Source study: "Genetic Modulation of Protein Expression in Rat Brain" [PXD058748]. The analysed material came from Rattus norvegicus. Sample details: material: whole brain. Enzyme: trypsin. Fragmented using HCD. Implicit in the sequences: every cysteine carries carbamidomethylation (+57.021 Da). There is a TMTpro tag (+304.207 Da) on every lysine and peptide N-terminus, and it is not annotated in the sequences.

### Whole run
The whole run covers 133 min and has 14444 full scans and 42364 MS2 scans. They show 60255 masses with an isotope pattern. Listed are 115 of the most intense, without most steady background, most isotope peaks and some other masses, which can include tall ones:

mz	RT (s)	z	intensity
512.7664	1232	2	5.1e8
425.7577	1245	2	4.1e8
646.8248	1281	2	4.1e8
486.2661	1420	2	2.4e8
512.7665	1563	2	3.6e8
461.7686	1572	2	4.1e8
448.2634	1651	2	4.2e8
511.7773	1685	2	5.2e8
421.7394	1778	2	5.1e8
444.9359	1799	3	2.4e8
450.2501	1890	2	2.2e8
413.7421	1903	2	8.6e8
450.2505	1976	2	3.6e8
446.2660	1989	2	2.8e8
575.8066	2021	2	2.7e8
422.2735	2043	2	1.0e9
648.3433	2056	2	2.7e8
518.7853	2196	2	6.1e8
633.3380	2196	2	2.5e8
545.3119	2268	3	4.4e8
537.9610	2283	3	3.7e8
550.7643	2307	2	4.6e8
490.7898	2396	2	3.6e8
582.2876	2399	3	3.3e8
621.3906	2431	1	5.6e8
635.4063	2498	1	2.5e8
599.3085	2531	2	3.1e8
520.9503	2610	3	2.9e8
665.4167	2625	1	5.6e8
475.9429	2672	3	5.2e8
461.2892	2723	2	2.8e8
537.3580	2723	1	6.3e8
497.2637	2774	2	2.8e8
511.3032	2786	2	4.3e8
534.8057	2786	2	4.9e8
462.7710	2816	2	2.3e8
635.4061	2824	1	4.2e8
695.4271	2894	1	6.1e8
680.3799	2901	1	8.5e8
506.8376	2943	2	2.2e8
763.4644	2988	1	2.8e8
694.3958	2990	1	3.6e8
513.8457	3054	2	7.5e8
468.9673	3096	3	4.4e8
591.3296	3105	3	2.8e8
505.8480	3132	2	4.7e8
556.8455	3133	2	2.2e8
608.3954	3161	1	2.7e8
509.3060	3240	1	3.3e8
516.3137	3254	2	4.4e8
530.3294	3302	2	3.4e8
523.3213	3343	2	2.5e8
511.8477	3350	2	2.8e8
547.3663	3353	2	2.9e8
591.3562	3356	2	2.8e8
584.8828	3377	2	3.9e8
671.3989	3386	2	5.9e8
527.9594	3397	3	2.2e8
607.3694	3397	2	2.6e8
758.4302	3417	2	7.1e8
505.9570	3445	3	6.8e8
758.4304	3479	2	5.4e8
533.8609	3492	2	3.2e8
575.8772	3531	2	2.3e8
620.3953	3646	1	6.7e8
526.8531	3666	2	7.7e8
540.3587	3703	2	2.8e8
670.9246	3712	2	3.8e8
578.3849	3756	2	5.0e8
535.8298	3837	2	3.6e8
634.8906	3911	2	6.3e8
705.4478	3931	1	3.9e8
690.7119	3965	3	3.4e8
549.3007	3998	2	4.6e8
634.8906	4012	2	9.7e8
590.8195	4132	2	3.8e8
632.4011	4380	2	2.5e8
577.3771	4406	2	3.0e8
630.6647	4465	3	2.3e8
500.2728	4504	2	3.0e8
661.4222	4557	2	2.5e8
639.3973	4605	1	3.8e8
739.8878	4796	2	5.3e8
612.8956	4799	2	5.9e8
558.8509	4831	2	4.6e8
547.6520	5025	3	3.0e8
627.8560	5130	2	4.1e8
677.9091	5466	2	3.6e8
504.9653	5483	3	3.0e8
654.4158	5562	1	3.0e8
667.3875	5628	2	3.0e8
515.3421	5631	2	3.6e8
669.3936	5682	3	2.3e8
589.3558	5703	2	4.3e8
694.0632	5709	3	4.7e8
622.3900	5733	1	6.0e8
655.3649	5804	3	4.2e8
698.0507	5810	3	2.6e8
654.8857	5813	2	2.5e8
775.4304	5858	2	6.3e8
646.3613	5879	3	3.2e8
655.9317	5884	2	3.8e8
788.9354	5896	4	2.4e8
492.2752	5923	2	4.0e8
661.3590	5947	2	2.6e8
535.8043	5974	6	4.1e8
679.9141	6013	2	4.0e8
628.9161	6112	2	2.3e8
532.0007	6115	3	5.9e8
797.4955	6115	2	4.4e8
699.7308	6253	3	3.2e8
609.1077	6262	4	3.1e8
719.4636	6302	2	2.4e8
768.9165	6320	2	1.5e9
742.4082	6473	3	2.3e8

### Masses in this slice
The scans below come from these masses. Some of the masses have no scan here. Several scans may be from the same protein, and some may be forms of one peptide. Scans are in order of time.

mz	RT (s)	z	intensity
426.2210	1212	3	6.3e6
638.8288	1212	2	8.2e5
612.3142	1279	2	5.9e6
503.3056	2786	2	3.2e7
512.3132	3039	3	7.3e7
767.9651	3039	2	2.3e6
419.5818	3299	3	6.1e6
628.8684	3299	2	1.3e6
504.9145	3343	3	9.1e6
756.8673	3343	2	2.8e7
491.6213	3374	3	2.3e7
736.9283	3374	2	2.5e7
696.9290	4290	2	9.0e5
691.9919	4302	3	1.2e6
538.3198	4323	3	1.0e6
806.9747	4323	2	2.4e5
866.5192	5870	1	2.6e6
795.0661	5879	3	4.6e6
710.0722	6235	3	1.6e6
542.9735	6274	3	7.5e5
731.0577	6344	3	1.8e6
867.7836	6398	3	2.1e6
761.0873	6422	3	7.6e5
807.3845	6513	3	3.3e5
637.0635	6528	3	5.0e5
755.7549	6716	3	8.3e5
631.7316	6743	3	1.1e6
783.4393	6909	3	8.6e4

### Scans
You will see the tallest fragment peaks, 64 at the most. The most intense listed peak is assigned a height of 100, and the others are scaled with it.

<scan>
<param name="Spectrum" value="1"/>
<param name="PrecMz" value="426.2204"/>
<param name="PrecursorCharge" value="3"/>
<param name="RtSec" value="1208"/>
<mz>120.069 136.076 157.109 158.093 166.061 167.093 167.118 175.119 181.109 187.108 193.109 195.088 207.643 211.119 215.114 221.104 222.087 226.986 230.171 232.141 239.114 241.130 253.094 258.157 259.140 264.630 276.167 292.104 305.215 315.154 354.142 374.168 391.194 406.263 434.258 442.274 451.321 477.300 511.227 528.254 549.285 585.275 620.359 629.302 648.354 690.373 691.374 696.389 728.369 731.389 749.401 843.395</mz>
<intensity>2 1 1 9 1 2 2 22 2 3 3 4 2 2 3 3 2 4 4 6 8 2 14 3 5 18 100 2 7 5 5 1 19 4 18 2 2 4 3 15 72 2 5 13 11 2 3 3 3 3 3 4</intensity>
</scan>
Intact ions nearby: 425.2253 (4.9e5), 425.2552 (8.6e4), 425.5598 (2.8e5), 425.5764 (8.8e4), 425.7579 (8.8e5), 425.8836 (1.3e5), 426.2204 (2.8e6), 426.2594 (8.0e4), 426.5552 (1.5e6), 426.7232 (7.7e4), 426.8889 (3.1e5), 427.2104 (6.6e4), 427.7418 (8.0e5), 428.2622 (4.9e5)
First choice: EDVTHDTR
Conf.: firm
Fragment ions: y2 at 276.167, b2 at 549.285, y1 at 175.119, y3 at 391.194, b1 at 434.258, y4^2 at 264.630, y4 at 528.254, HD internal at 253.094, y5 at 629.302, b3 at 648.354, y1-NH3 at 158.093, TH internal at 239.114, cleaved tag at 305.215, y5^2 at 315.154, y2-NH3 at 259.140, THD internal at 354.142, a3 at 620.359, y7 at 843.395, a1 at 406.263, y6 at 728.369, b4 at 749.401, b4-H2O at 731.389, TH-H2O internal at 221.104, y4-NH3 at 511.227, y2-H2O at 258.157, TH-CO internal at 211.119, y1-H2O at 157.109, y3-NH3 at 374.168

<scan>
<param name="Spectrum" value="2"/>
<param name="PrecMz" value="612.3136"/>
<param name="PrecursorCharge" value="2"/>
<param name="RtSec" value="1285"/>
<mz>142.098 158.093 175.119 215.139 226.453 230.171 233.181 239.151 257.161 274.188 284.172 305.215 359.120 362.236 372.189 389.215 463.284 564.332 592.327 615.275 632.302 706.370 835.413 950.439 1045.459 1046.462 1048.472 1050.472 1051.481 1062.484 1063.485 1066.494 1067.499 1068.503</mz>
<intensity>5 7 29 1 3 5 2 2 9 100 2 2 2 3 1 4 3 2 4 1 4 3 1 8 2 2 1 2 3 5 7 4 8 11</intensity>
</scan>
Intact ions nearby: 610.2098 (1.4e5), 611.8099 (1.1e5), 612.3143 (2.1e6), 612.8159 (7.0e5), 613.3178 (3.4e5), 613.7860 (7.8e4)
First choice: GTENEDVR
Conf.: firm
Fragment ions: y2 at 274.188, y1 at 175.119, y2-NH3 at 257.161, b6 at 950.439, y1-NH3 at 158.093, y5 at 632.302, y3 at 389.215, b3 at 592.327, b1 at 362.236, b4 at 706.370, b2 at 463.284, cleaved tag at 305.215, NED internal at 359.120, a3 at 564.332, y5-NH3 at 615.275, y3-NH3 at 372.189, b5 at 835.413

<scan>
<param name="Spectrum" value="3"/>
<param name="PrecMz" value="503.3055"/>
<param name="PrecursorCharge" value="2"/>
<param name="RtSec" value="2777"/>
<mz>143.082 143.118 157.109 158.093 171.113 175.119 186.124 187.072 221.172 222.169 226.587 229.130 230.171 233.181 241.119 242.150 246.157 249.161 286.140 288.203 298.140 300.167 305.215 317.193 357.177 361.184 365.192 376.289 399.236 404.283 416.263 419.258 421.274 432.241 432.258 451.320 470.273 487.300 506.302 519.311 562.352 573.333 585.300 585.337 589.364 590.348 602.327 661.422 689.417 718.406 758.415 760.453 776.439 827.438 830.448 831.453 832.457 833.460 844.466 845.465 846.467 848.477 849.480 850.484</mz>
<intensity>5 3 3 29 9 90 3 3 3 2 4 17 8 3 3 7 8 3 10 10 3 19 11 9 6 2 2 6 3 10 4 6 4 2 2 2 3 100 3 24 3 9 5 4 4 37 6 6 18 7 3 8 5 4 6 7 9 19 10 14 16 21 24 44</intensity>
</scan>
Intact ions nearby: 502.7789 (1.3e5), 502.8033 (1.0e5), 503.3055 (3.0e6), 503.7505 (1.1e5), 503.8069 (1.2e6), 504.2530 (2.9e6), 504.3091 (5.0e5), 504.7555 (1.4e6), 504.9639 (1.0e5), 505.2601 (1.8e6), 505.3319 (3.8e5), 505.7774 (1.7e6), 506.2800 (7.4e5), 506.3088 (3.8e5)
First choice: VDAVAAR
Conf.: firm
Fragment ions: y5 at 487.300, y1 at 175.119, b3 at 590.348, y1-NH3 at 158.093, b2 at 519.311, y3-NH3 at 300.167, b4 at 689.417, y2-NH3 at 229.130, cleaved tag at 305.215, b1 at 404.283, DAV internal at 286.140, AV internal at 171.113, y3 at 317.193, y2 at 246.157, b5 at 760.453, AVA internal at 242.150, a1 at 376.289, y6 at 602.327, a4 at 661.422, DAVA internal at 357.177, y6-NH3 at 585.300, AA internal at 143.082, y4 at 416.263, a3 at 562.352, y1-H2O at 157.109, AV-CO internal at 143.118, y4-NH3 at 399.236, DA internal at 187.072, y5-NH3 at 470.273

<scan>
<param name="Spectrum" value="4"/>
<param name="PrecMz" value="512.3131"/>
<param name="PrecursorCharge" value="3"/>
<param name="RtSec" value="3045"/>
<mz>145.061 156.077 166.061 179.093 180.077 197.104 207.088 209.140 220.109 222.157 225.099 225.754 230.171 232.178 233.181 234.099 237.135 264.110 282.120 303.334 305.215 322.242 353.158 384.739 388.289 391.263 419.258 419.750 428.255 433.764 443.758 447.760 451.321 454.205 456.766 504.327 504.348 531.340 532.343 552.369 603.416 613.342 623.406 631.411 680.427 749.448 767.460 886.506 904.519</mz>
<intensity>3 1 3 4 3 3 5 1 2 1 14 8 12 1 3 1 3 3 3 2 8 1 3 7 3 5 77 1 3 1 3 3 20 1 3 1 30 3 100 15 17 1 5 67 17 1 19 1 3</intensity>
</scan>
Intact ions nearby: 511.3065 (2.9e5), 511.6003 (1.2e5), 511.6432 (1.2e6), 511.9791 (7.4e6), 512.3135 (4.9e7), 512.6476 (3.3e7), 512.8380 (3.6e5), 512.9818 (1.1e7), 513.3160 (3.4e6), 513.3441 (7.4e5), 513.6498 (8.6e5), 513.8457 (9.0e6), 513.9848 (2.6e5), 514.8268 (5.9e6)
First choice: NLVHSGATK
Conf.: firm
Fragment ions: b2 at 532.343, b1 at 419.258, b3 at 631.411, a2 at 504.348, y1 at 451.321, y5 at 767.460, a3 at 603.416, y4 at 680.427, y2 at 552.369, HS internal at 225.099, cleaved tag at 305.215, b4^2 at 384.739, a1 at 391.263, y3 at 623.406, HS-H2O internal at 207.088, HSG internal at 282.120, y6 at 904.519, b6^2 at 456.766, VH internal at 237.135, b5^2 at 428.255, y6-H2O^2 at 443.758, SG internal at 145.061, HSGA internal at 353.158, HS-CO internal at 197.104, b6-H2O^2 at 447.760, HSG-H2O internal at 264.110, y5-H2O at 749.448, VH-CO internal at 209.140, y6-H2O at 886.506

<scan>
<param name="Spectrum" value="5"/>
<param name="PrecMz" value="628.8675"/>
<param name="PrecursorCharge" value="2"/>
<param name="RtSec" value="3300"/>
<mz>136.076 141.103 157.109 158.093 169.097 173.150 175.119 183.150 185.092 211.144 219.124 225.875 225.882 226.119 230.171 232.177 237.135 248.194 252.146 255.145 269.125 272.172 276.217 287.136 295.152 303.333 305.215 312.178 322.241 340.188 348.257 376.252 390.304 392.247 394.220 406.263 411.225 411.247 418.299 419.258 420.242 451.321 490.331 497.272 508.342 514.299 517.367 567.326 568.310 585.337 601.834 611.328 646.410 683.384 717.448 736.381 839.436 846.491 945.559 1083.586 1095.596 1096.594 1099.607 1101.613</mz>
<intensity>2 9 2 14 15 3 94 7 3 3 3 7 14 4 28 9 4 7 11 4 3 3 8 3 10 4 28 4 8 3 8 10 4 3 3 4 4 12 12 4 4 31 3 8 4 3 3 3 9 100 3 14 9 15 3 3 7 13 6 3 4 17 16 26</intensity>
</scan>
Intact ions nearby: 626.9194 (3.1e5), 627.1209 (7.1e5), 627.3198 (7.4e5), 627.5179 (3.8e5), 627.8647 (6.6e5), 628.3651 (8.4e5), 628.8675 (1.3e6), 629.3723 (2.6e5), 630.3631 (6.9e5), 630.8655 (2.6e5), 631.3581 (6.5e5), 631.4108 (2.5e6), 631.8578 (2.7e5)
First choice: LVEAEVHR
Conf.: firm
Fragment ions: y1 at 175.119, cleaved tag at 305.215, y1-NH3 at 158.093, y5 at 611.328, b5 at 846.491, b1 at 418.299, y3 at 411.247, y2-NH3 at 295.152, b3 at 646.410, y7 at 839.436, b6 at 945.559, y2 at 312.178, a1 at 390.304, b4 at 717.448, y3-NH3 at 394.220, b2 at 517.367, y1-H2O at 157.109

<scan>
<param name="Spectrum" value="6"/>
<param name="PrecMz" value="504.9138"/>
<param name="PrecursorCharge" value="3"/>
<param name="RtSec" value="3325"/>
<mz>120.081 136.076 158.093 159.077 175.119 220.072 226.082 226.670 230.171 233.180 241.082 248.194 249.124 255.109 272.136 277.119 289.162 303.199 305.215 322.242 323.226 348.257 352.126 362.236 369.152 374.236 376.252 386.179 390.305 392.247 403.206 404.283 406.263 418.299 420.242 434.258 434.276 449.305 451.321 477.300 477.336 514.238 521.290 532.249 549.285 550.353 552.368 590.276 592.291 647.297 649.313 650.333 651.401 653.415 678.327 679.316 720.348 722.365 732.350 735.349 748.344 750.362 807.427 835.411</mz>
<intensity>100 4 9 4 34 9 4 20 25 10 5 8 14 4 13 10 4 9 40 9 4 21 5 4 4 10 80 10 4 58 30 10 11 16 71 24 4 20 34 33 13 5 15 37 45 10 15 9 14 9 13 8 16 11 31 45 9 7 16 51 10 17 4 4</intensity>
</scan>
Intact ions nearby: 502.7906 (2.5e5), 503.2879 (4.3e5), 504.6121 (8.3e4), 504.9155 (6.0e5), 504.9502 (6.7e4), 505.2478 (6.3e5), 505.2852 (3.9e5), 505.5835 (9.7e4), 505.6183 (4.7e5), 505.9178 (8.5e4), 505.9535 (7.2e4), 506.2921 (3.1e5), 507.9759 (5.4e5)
First choice: DEEGVFENNR
Conf.: firm
Fragment ions: immonium F at 120.081, b1 at 420.242, a1 at 392.247, b4 at 735.349, y5 at 679.316, b2 at 549.285, cleaved tag at 305.215, y4 at 532.249, y1 at 175.119, b3 at 678.327, y3 at 403.206, a2 at 521.290, FE-CO internal at 249.124, y2-NH3 at 272.136, FE internal at 277.119, y3-NH3 at 386.179, y1-NH3 at 158.093, a3 at 650.333, y4-H2O at 514.238, y7 at 835.411, y2 at 289.162

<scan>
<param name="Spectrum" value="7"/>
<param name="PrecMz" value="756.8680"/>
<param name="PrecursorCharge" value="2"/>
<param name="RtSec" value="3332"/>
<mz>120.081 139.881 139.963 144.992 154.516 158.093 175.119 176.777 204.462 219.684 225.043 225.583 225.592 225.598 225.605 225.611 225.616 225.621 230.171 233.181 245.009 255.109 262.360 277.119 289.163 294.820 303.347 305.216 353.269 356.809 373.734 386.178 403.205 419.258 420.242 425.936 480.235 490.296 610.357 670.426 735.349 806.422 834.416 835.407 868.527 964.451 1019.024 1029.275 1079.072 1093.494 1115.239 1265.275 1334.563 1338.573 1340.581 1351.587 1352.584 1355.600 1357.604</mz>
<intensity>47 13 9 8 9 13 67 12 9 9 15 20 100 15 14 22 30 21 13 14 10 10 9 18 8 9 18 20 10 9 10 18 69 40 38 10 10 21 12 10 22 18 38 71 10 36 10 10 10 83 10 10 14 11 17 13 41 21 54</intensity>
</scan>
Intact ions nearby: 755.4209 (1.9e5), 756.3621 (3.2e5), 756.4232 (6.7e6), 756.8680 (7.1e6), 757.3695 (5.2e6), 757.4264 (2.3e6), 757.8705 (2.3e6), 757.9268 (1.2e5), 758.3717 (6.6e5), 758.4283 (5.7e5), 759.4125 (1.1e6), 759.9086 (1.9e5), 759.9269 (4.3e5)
The same neutral mass as scan 6, in a different charge state and at about the same time. Recurring here: scan 6's b1, b4, y1, y2, y3 and y7.
First choice: DEEGVFENNR
Conf.: firm
Fragment ions: y9 at 1093.494, y7 at 835.407, y3 at 403.205, y1 at 175.119, immonium F at 120.081, b1 at 420.242, b5 at 834.416, y8 at 964.451, b4 at 735.349, cleaved tag at 305.216, y3-NH3 at 386.178, a5 at 806.422, y1-NH3 at 158.093, y2 at 289.163

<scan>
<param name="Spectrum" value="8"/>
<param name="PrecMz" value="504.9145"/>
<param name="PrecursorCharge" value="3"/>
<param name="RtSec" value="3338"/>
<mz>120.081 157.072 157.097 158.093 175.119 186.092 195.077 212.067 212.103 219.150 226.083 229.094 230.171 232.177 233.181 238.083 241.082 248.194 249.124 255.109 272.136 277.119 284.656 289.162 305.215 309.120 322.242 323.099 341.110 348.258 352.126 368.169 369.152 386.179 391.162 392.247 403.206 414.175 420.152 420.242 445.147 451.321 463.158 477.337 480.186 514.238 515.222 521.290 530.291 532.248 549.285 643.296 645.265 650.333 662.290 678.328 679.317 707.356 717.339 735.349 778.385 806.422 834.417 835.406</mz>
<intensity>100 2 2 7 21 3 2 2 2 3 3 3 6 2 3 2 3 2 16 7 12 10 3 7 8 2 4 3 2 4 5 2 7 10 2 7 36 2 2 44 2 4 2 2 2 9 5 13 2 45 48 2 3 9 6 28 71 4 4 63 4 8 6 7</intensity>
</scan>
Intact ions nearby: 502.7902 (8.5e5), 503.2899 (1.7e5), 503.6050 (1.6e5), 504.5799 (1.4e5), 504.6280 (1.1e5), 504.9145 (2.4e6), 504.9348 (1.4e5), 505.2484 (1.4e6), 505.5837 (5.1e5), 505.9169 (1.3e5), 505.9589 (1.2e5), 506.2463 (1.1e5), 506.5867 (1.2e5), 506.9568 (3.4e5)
Same neutral mass as scan 7, at another charge and at about the same time. Shared peaks include that scan's b1, b4, b5, y1, y2, y3 and y7.
First choice: DEEGVFENNR
Conf.: firm
Fragment ions: immonium F at 120.081, y5 at 679.317, b4 at 735.349, b2 at 549.285, y4 at 532.248, b1 at 420.242, y3 at 403.206, b3 at 678.328, y1 at 175.119, FE-CO internal at 249.124, a2 at 521.290, y2-NH3 at 272.136, FE internal at 277.119, y3-NH3 at 386.179, a3 at 650.333, y4-H2O at 514.238, a5 at 806.422, cleaved tag at 305.215, y1-NH3 at 158.093, a1 at 392.247, y7 at 835.406, y2 at 289.162, b5 at 834.417, y5-NH3 at 662.290, y4-NH3 at 515.222, b4-H2O at 717.339, a4 at 707.356, y6 at 778.385, NN internal at 229.094, FEN internal at 391.162, GV internal at 157.097

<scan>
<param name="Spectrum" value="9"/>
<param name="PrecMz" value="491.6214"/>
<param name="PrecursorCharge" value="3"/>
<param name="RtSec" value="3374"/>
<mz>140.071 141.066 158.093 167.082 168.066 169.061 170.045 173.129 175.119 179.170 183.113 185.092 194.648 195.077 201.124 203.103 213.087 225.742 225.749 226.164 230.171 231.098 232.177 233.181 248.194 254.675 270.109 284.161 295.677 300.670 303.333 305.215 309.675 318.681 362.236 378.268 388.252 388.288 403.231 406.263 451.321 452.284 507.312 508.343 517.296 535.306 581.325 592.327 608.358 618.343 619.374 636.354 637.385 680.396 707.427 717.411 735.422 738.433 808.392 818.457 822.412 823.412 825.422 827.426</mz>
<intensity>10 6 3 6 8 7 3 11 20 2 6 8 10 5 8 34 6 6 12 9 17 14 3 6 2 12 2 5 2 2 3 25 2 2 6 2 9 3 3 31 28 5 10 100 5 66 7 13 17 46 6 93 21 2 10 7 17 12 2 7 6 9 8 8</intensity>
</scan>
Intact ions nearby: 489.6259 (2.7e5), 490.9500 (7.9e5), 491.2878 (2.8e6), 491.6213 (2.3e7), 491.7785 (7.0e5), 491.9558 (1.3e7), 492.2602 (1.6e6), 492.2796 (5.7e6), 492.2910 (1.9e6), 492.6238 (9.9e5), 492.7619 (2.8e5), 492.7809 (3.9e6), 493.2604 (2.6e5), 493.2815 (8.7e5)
First choice: TETVTEGK
Conf.: firm
Fragment ions: y2 at 508.343, b3 at 636.354, b2 at 535.306, b3-H2O at 618.343, ET-CO internal at 203.103, b1 at 406.263, y1 at 451.321, cleaved tag at 305.215, y3 at 637.385, a3 at 608.358, b4 at 735.422, ET internal at 231.098, y4 at 738.433, y2^2 at 254.675, TV-CO internal at 173.129, a4 at 707.427, a2 at 507.312, y1^2 at 226.164, TV internal at 201.124, b4-H2O at 717.411, b5-H2O at 818.457, ET-H2O internal at 213.087, y3-H2O at 619.374, TV-H2O internal at 183.113, b2-H2O at 517.296, a1 at 378.268

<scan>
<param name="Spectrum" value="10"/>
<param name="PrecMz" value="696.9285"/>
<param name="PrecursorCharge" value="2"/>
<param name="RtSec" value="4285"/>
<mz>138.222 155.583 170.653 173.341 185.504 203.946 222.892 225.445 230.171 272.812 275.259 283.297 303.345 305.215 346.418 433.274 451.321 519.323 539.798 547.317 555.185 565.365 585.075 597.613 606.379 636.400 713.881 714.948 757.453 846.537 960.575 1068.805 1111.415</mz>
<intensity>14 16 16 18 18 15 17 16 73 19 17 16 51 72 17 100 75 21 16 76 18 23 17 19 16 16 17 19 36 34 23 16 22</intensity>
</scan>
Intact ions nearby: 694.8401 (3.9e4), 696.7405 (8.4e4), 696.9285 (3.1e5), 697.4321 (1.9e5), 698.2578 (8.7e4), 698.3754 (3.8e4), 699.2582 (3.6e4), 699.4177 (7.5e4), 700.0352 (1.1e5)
First choice: QNPLANK
Conf.: good
Fragment ions: b1 at 433.274, b2 at 547.317, y1 at 451.321, cleaved tag at 305.215, b4 at 757.453, y5 at 846.537, y2 at 565.365, y6 at 960.575, a2 at 519.323, y3 at 636.400

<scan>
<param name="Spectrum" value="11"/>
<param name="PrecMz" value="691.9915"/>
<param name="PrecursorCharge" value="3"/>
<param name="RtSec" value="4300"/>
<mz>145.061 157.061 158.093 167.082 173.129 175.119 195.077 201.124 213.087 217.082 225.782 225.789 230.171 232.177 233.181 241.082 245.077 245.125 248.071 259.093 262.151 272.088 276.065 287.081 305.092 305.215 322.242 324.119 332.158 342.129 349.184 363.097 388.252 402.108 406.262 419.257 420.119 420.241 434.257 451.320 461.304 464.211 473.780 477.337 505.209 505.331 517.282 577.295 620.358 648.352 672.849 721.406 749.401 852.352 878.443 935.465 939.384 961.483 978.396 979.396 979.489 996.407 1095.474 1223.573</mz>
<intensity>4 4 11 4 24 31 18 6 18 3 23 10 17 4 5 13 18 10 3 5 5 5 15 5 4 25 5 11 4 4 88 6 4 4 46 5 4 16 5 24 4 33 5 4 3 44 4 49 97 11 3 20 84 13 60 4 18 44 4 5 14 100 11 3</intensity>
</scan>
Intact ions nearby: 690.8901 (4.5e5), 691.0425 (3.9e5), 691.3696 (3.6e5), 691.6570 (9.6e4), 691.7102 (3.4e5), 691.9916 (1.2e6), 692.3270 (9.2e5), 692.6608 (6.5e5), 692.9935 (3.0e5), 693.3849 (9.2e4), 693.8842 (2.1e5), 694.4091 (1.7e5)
First choice: TVDEETVGSCDLDSSR
Conf.: firm
Fragment ions: y9 at 996.407, b3 at 620.358, y3 at 349.184, b4 at 749.401, b5 at 878.443, y5 at 577.295, b1 at 406.262, b2 at 505.331, b6-H2O at 961.483, y4 at 464.211, y1 at 175.119, cleaved tag at 305.215, TV-CO internal at 173.129, a4 at 721.406, y8 at 939.384, DE internal at 245.077, CD internal at 276.065, b6 at 979.489, y7 at 852.352, EE-H2O internal at 241.082, y1-NH3 at 158.093, y10 at 1095.474, y2-NH3 at 245.125, SCD internal at 363.097, TV internal at 201.124, y2 at 262.151, GSC-H2O internal at 287.081, EE internal at 259.093, GS internal at 145.061, GSCD internal at 420.119, a2 at 477.337, y3-NH3 at 332.158, y9-H2O at 978.396, GSC internal at 305.092, DE-CO internal at 217.082, SC internal at 248.071

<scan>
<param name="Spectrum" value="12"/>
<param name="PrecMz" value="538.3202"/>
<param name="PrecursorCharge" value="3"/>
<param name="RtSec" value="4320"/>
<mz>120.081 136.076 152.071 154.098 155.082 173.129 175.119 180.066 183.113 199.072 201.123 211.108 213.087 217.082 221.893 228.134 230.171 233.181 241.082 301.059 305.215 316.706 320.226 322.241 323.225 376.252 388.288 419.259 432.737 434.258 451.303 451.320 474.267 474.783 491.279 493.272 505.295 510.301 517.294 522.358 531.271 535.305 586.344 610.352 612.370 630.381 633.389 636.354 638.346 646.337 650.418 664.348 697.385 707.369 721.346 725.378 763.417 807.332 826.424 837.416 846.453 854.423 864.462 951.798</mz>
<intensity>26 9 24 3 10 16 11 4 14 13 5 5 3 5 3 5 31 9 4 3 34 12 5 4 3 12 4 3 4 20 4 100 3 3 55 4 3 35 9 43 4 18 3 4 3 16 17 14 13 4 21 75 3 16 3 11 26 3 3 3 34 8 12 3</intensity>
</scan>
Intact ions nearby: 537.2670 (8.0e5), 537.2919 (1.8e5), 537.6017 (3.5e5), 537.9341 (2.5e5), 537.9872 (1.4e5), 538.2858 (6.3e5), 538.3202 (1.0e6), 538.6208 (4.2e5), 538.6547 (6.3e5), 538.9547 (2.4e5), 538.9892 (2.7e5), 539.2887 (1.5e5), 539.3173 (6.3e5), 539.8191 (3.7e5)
First choice: ETEVTVQAK
Conf.: firm
Fragment ions: y1 at 451.320, b3 at 664.348, y2 at 522.358, b5-H2O at 846.453, cleaved tag at 305.215, b4 at 763.417, y3 at 650.418, b1 at 434.258, b2 at 535.305, y3-NH3 at 633.389, VT-CO internal at 173.129, a3 at 636.354, VT-H2O internal at 183.113, b5 at 864.462, b2-H2O at 517.294, VT internal at 201.123, VQ internal at 228.134, b3-H2O at 646.337

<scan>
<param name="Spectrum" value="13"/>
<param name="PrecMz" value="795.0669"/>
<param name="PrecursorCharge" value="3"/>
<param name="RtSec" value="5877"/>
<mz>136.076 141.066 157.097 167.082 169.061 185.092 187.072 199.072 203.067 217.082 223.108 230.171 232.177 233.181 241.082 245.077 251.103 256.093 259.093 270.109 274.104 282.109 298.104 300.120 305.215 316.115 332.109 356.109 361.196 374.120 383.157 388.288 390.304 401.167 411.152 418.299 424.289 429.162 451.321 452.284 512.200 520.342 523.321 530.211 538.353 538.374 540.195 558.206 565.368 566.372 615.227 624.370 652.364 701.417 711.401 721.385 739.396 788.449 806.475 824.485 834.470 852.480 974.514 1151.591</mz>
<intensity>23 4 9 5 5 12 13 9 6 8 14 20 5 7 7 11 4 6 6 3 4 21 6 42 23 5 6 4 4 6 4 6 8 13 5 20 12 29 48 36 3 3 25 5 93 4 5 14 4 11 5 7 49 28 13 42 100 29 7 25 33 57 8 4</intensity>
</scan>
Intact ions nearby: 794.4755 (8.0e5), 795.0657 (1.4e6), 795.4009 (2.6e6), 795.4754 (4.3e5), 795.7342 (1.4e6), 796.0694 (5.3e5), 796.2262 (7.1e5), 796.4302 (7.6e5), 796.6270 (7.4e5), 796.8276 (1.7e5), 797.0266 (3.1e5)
First choice: FAESLPSDEEGESYSK
Conf.: firm
Fragment ions: b4 at 739.396, y2 at 538.353, b5 at 852.480, b3 at 652.364, y1 at 451.321, PSD internal at 300.120, b4-H2O at 721.385, b1 at 452.284, b5-H2O at 834.470, y4 at 788.449, PSDE internal at 429.162, y3 at 701.417, b2 at 523.321, a5 at 824.485, cleaved tag at 305.215, immonium Y at 136.076, PSD-H2O internal at 282.109, PSDEE internal at 558.206, SY-CO internal at 223.108, a4 at 711.401, EG internal at 187.072, PS internal at 185.092, a1 at 424.289, DE internal at 245.077, PS-CO internal at 157.097, ES-H2O internal at 199.072, y6 at 974.514, ES internal at 217.082, a3 at 624.370, EE-H2O internal at 241.082, DEE internal at 374.120, EEG-H2O internal at 298.104, EE internal at 259.093, SD internal at 203.067, GES-H2O internal at 256.093, SDE internal at 332.109, EG-H2O internal at 169.061, PSDEEG internal at 615.227, PS-H2O internal at 167.082, EEG internal at 316.115, b8 at 1151.591, GES internal at 274.104, SY internal at 251.103, DEE-H2O internal at 356.109, y2-H2O at 520.342

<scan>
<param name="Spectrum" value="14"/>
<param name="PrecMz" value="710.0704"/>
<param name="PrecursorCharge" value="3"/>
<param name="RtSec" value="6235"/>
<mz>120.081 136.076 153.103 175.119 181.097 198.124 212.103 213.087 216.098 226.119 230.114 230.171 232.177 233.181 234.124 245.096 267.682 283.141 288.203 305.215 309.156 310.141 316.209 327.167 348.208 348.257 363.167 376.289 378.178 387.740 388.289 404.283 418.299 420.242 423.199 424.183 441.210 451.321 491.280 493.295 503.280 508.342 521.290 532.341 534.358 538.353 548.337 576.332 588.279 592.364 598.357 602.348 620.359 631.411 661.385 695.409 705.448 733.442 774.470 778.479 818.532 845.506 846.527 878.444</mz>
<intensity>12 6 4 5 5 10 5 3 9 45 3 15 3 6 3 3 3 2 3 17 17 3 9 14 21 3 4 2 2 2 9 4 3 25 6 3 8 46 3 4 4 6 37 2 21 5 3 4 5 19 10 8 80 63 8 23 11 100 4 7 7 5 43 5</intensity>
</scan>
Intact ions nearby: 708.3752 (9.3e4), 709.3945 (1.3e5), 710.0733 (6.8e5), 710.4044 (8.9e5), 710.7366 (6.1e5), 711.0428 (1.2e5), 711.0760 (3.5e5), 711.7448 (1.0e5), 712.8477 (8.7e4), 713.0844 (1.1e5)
First choice: DTVLLPQTNFPM(ox)K
Conf.: firm
Fragment ions: b4 at 733.442, b3 at 620.359, y3-CH4SO at 631.411, y1 at 451.321, PQ internal at 226.119, b5 at 846.527, b2 at 521.290, b1 at 420.242, y3 at 695.409, y2-CH4SO at 534.358, y3^2 at 348.208, a3 at 592.364, cleaved tag at 305.215, PQT-H2O internal at 309.156, PQT internal at 327.167, immonium F at 120.081, a4 at 705.448, y2 at 598.357, PQ-CO internal at 198.124, y3-CH4SO^2 at 316.209, TN internal at 216.098, b3-H2O at 602.348, PQTN internal at 441.210, a5 at 818.532, y4-CH4SO at 778.479, PQTNF internal at 588.279, QT-H2O internal at 212.103, a2 at 493.295, b2-H2O at 503.280, TNF internal at 363.167, PM(ox) internal at 245.096, QT internal at 230.114

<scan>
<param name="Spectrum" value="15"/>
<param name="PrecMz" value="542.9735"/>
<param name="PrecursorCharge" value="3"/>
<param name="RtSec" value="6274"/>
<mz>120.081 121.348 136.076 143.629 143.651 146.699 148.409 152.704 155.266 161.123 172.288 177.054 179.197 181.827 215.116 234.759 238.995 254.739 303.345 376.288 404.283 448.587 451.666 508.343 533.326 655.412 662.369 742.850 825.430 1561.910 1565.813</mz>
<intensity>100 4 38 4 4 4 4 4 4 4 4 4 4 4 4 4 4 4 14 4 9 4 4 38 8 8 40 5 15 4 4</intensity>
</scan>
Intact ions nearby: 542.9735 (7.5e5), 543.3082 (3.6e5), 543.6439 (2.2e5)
First choice: VEEYFFGK
Conf.: firm
Fragment ions: immonium F at 120.081, b3 at 662.369, y2 at 508.343, immonium Y at 136.076, b4 at 825.430, b1 at 404.283, b2 at 533.326, y3 at 655.412, a1 at 376.288

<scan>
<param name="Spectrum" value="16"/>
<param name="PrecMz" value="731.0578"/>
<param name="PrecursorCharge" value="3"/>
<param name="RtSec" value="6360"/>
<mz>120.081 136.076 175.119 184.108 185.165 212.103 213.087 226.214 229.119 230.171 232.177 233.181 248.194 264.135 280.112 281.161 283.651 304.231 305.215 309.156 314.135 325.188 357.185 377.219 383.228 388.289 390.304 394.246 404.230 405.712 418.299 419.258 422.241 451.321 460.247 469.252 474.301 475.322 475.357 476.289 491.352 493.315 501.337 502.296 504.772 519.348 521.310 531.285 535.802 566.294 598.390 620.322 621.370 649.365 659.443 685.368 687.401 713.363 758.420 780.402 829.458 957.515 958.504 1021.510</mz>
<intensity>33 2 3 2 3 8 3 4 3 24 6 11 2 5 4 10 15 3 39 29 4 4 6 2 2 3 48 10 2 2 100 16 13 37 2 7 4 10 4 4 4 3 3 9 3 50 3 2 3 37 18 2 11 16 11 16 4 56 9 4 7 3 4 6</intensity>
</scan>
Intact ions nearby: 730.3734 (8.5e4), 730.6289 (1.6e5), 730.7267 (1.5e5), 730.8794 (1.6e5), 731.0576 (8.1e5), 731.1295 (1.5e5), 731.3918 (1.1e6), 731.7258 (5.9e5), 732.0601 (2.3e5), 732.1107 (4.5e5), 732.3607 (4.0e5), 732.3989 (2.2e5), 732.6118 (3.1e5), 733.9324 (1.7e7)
First choice: NM(ox)FPPNLVEACFK
Conf.: firm
Fragment ions: b3 at 713.363, cleaved tag at 305.215, b2 at 566.294, y1 at 451.321, immonium F at 120.081, PPN internal at 309.156, y2 at 598.390, b3-CH4SO at 649.365, a3 at 685.368, b1 at 419.258, PPNL internal at 422.241, y3 at 758.420, b2-CH4SO at 502.296, y4 at 829.458, b6 at 1021.510, y5 at 958.504, PNL internal at 325.188, PPNLV internal at 521.310, b6-CH4SO at 957.515

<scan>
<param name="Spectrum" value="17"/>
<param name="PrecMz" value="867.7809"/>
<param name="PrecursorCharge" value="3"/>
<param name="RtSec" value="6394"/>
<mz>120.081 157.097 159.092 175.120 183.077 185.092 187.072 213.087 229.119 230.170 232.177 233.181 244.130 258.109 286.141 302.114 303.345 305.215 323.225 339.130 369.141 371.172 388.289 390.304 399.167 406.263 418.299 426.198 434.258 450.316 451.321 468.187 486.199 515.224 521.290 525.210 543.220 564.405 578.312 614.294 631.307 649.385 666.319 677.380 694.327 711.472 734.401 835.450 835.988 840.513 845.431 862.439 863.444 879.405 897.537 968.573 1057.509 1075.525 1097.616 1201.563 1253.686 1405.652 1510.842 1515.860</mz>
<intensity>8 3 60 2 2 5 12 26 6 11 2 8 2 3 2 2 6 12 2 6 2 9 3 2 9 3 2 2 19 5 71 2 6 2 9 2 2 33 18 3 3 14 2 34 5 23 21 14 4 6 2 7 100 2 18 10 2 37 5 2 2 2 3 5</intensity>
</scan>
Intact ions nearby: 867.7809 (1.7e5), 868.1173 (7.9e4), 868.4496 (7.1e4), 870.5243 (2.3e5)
First choice: ESGVGEPDWSGVEAGEFLK
Conf.: firm
Fragment ions: b6 at 863.444, y1 at 451.321, immonium W at 159.092, b8 at 1075.525, b4 at 677.380, y2 at 564.405, PD internal at 213.087, y3 at 711.472, b5 at 734.401, b1 at 434.258, y5 at 897.537, b3 at 578.312, a4 at 649.385, a6 at 835.450, cleaved tag at 305.215, GE internal at 187.072, y6 at 968.573, PDW internal at 399.167, b2 at 521.290, immonium F at 120.081, y4 at 840.513, VE internal at 229.119, PDWS internal at 486.199, PD-CO internal at 185.092, y7 at 1097.616, GV internal at 157.097, a1 at 406.263, EAG internal at 258.109, VGE internal at 286.141, b8-H2O at 1057.509, PDWSG internal at 543.220, SGV internal at 244.130, b6-H2O at 845.431, DW internal at 302.114, b11 at 1405.652

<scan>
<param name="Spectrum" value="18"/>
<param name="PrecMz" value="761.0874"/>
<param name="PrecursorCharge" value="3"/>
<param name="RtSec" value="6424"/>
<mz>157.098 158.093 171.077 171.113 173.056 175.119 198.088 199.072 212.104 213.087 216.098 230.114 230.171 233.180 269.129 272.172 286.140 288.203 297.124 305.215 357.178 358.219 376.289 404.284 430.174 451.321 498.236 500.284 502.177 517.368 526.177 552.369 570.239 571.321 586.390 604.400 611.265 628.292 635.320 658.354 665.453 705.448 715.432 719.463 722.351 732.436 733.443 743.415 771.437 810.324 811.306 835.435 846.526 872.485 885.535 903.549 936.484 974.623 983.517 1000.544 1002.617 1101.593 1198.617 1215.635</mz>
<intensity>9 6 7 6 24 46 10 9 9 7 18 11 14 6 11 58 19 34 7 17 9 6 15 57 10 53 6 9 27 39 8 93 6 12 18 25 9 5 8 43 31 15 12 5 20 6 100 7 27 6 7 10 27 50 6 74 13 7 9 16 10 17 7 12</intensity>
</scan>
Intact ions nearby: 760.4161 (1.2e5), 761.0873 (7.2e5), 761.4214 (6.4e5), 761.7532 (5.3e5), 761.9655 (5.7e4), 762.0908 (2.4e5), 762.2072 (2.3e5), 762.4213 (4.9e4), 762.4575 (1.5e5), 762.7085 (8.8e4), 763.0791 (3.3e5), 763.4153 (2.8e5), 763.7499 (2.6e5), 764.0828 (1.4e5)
First choice: VLSELGVNTQTLSAM(ox)EIR
Conf.: firm
Fragment ions: b4 at 733.443, b6 at 903.549, b1 at 404.284, y8-CH4SO at 872.485, y1 at 175.119, y6-CH4SO at 658.354, b2 at 517.368, y2 at 288.203, b5 at 846.526, y7-CH4SO at 771.437, b3 at 604.400, y6 at 722.351, b3-H2O at 586.390, NT internal at 216.098, cleaved tag at 305.215, y10-CH4SO at 1101.593, y9-CH4SO at 1000.544, a1 at 376.289, a4 at 705.448, y8 at 936.484, b4-H2O at 715.432, y5-CH4SO at 571.321, y11-CH4SO at 1215.635, TQ internal at 230.114, b7 at 1002.617, y7 at 835.435, NT-H2O internal at 198.088, y4-CH4SO at 500.284, GV internal at 157.098, TQ-H2O internal at 212.104, y5 at 635.320, a7 at 974.623, y1-NH3 at 158.093, b6-H2O at 885.535, LG internal at 171.113

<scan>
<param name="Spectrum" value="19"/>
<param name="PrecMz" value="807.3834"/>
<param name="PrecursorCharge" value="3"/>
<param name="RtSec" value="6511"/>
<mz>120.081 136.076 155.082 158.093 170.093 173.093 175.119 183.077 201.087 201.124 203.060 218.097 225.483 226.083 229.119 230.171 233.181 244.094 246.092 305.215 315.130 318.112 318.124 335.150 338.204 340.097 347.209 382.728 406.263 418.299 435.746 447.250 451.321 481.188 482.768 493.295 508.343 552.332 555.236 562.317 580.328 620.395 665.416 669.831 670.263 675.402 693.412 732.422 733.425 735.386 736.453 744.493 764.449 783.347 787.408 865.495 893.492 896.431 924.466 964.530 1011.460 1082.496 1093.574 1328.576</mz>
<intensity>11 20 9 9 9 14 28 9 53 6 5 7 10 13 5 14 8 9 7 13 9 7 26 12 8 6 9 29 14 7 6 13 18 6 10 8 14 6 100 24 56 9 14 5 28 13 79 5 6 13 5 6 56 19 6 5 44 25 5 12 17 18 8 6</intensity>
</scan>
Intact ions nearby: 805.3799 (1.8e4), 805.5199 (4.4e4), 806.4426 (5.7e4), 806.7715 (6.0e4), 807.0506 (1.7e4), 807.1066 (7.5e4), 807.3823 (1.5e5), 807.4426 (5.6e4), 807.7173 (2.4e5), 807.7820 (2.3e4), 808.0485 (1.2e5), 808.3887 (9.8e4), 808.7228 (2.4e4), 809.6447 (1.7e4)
First choice: TSSLAEAENMADLIDGYCR
Conf.: firm
Fragment ions: y4 at 555.236, b4 at 693.412, b5 at 764.449, b3 at 580.328, AE internal at 201.087, b6 at 893.492, y5 at 670.263, y1 at 175.119, y2-NH3 at 318.124, y7 at 896.431, b3-H2O at 562.317, immonium Y at 136.076, y6 at 783.347, y9 at 1082.496, y8 at 1011.460, b1 at 406.263, AE-CO internal at 173.093, a4 at 665.416, b4-H2O at 675.402, cleaved tag at 305.215, EN-H2O internal at 226.083, b7 at 964.530, y2 at 335.150, y1-NH3 at 158.093, AEN internal at 315.130, EN internal at 244.094, AE-H2O internal at 183.077, b2 at 493.295, b8 at 1093.574, MAD internal at 318.112, NM-CO internal at 218.097, NM internal at 246.092, SL internal at 201.124, a3 at 552.332, y3-NH3 at 481.188, a6 at 865.495, DL internal at 229.119, a5 at 736.453

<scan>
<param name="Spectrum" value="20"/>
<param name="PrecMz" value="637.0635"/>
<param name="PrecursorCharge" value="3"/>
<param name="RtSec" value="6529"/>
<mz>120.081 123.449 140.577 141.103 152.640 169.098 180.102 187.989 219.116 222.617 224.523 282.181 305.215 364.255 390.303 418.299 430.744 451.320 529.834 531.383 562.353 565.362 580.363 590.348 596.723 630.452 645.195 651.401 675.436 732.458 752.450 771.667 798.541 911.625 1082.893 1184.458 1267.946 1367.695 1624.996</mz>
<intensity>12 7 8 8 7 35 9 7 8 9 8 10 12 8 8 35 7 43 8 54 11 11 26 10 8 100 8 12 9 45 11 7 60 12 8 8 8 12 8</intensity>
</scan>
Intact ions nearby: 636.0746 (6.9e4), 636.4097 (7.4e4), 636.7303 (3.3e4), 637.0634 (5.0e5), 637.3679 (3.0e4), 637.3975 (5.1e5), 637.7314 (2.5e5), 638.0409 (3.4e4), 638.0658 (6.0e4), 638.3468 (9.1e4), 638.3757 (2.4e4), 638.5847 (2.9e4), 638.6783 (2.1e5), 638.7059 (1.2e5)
First choice: ILVPALM(ox)VTAEK
Conf.: firm
Fragment ions: b3 at 630.452, b5 at 798.541, b2 at 531.383, y1 at 451.320, PA internal at 169.098, b1 at 418.299, y2 at 580.363, y3 at 651.401, b6 at 911.625, cleaved tag at 305.215, y4 at 752.450, y2-H2O at 562.353, PAL internal at 282.181, PA-CO internal at 141.103, a1 at 390.303

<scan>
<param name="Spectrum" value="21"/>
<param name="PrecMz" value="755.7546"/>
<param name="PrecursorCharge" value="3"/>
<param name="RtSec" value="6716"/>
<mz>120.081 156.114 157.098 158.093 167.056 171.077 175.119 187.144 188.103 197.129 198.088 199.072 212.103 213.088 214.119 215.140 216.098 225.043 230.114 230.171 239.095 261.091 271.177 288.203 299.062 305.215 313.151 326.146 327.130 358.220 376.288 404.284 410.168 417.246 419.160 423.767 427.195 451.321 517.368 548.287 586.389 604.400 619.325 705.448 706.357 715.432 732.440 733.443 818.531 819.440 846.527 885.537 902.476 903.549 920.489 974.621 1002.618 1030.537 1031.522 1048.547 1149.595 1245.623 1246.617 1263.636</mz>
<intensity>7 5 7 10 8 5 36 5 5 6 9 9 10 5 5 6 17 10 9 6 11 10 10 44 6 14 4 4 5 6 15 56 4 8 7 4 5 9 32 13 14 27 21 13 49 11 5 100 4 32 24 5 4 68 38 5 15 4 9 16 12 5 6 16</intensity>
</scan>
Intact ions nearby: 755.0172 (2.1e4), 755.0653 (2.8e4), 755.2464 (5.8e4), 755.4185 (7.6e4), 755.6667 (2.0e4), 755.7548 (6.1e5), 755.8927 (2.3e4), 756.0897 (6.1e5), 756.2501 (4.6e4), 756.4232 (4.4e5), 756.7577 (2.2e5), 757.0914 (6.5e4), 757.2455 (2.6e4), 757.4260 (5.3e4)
Relative to scan 18, the neutral mass is about 16.00 Da lighter. Shared peaks include that scan's b2, b3, b4, b5, b6, b7, y1 and y2. Moved by the same mass: scan 18's y5 to 619.325, y6 to 706.357, y7 to 819.440, y8 to 920.489.
First choice: VLSELGVNTQTLSAMEIR
Conf.: firm
Fragment ions: b4 at 733.443, b6 at 903.549, b1 at 404.284, y6 at 706.357, y2 at 288.203, y8 at 920.489, y1 at 175.119, b2 at 517.368, y7 at 819.440, b3 at 604.400, b5 at 846.527, y5 at 619.325, NT internal at 216.098, y11 at 1263.636, y9 at 1048.547, b7 at 1002.618, a1 at 376.288, b3-H2O at 586.389, cleaved tag at 305.215, y4 at 548.287, a4 at 705.448, y10 at 1149.595, b4-H2O at 715.432, y2-NH3 at 271.177, ME internal at 261.091, TQ-H2O internal at 212.103, y1-NH3 at 158.093, TQ internal at 230.114, y9-NH3 at 1031.522, NT-H2O internal at 198.088, y3 at 417.246, GV internal at 157.098, SAME internal at 419.160, TL internal at 215.140, y11-NH3 at 1246.617, TL-H2O internal at 197.129, y11-H2O at 1245.623, NT-CO internal at 188.103, TL-CO internal at 187.144, VN internal at 214.119, b6-H2O at 885.537, a7 at 974.621, y9-H2O at 1030.537, a5 at 818.531, y8-H2O at 902.476

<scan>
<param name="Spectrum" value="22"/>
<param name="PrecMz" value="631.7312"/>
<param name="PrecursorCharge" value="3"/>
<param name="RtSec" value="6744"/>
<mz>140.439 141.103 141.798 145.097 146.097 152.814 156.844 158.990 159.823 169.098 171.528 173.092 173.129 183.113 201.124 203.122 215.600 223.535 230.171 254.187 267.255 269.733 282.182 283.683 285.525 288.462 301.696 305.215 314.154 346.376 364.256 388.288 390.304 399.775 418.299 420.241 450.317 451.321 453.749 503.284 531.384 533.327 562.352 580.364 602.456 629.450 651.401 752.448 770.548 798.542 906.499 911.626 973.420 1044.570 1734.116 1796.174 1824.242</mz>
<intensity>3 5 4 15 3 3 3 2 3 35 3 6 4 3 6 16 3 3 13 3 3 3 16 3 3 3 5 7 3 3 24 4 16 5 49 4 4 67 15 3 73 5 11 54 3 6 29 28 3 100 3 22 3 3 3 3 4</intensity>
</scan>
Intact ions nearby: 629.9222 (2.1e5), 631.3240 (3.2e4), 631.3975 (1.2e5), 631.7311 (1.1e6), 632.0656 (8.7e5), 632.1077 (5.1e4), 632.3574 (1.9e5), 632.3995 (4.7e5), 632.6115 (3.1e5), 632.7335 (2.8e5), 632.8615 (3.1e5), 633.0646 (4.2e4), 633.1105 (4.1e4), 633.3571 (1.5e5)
Against scan 20, this peptide measures about 16.00 Da lighter. The peaks in common include that scan's b1, b2, b5, b6, y1, y2, y3 and y4.
First choice: ILVPALMVTAEK
Conf.: firm
Fragment ions: b5 at 798.542, b2 at 531.384, y1 at 451.321, y2 at 580.364, b1 at 418.299, PA internal at 169.098, y3 at 651.401, y4 at 752.448, b6 at 911.626, a1 at 390.304, PAL internal at 282.182, TA-CO internal at 145.097, y2-H2O at 562.352, cleaved tag at 305.215, VT internal at 201.124, TA internal at 173.092, PA-CO internal at 141.103, VT-CO internal at 173.129, a3 at 602.456, a5 at 770.548, VT-H2O internal at 183.113

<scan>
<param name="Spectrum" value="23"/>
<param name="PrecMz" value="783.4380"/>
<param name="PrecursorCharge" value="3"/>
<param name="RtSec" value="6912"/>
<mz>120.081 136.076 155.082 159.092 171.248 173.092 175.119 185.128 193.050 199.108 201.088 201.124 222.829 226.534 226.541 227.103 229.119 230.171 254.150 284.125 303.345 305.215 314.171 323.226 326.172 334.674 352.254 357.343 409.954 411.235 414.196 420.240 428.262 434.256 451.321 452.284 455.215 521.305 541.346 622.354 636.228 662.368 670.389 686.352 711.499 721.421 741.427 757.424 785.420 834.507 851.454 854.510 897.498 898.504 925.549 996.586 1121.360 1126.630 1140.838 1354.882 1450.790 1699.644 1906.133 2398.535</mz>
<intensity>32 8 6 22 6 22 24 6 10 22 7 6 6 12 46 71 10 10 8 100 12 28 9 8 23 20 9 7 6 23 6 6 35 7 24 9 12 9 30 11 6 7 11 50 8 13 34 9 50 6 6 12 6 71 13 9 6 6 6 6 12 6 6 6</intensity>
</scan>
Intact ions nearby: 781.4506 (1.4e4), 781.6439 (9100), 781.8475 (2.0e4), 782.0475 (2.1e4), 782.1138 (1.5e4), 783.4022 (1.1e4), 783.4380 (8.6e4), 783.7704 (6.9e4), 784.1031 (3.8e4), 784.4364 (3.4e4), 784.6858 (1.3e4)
First choice: FSM(ox)VLPEVEAALAEIPGVR
Conf.: firm
Fragment ions: b5 at 898.504, b4 at 785.420, b3 at 686.352, y4 at 428.262, y7 at 741.427, immonium F at 120.081, y5 at 541.346, cleaved tag at 305.215, y1 at 175.119, y4-NH3 at 411.235, PEV internal at 326.172, y9 at 925.549, b4-CH4SO at 721.421, y8 at 854.510, y14 at 1450.790, PEVE internal at 455.215, b3-CH4SO at 622.354, y6 at 670.389, b1 at 452.284, a4 at 757.424, y10 at 996.586, b2-H2O at 521.305, LAE internal at 314.171, PGV internal at 254.150, b5-CH4SO at 834.507

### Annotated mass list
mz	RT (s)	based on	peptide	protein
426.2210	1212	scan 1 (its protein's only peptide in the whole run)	EDVTHDTR	Cyb5r4 (rests on one peptide)
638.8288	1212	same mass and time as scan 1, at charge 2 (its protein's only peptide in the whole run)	EDVTHDTR	Cyb5r4 (rests on one peptide)
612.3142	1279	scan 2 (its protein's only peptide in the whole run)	GTENEDVR	Tnfrsf21 (rests on one peptide)
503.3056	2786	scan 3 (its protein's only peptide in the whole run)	VDAVAAR	Chmp1b (rests on one peptide)
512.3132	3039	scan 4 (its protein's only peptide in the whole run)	NLVHSGATK	Blmh (rests on one peptide)
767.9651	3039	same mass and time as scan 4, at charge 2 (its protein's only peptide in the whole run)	NLVHSGATK	Blmh (rests on one peptide)
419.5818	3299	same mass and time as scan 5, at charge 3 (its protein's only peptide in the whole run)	LVEAEVHR	Prkag1 (rests on one peptide)
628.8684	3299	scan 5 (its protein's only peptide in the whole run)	LVEAEVHR	Prkag1 (rests on one peptide)
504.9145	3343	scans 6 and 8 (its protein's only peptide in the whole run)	DEEGVFENNR	Frrs1l (rests on one peptide)
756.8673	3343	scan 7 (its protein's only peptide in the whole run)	DEEGVFENNR	Frrs1l (rests on one peptide)
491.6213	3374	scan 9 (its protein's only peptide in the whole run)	TETVTEGK	Gprin1 (rests on one peptide)
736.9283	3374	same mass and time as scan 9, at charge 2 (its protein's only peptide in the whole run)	TETVTEGK	Gprin1 (rests on one peptide)
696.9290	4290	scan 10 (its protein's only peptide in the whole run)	QNPLANK	Dhrs4 (rests on one peptide)
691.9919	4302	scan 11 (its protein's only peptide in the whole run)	TVDEETVGSCDLDSSR	Dnajc16 (rests on one peptide)
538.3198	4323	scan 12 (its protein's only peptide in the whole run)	ETEVTVQAK	Dmd (rests on one peptide)
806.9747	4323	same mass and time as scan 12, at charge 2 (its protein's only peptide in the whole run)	ETEVTVQAK	Dmd (rests on one peptide)
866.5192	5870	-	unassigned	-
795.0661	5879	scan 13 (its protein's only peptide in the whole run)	FAESLPSDEEGESYSK	Penk (rests on one peptide)
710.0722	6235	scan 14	DTVLLPQTNFPM(ox)K	Iars2
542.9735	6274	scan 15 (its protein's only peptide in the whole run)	VEEYFFGK	Erap1 (rests on one peptide)
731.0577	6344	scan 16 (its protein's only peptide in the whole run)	NM(ox)FPPNLVEACFK	Slc1a6 (or a close relative) (rests on one peptide)
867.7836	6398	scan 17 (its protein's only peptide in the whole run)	ESGVGEPDWSGVEAGEFLK	Tnks1bp1 (rests on one peptide)
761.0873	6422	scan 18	VLSELGVNTQTLSAM(ox)EIR	Iars2
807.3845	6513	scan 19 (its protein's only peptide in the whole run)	TSSLAEAENMADLIDGYCR	Ptk2b (rests on one peptide)
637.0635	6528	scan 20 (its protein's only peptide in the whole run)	ILVPALM(ox)VTAEK	Ephx2 (rests on one peptide)
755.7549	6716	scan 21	VLSELGVNTQTLSAMEIR	Iars2
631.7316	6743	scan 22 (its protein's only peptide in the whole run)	ILVPALMVTAEK	Ephx2 (rests on one peptide)
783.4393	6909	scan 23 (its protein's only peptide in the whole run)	FSM(ox)VLPEVEAALAEIPGVR	Isoc1 (rests on one peptide)

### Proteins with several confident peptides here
- Scans 14, 18 and 21: 2 peptides of Isoleucine--tRNA ligase, mitochondrial (Iars2, A0A0G2K261). These scans cover residues 62-74 and 164-181 of its 986 residues.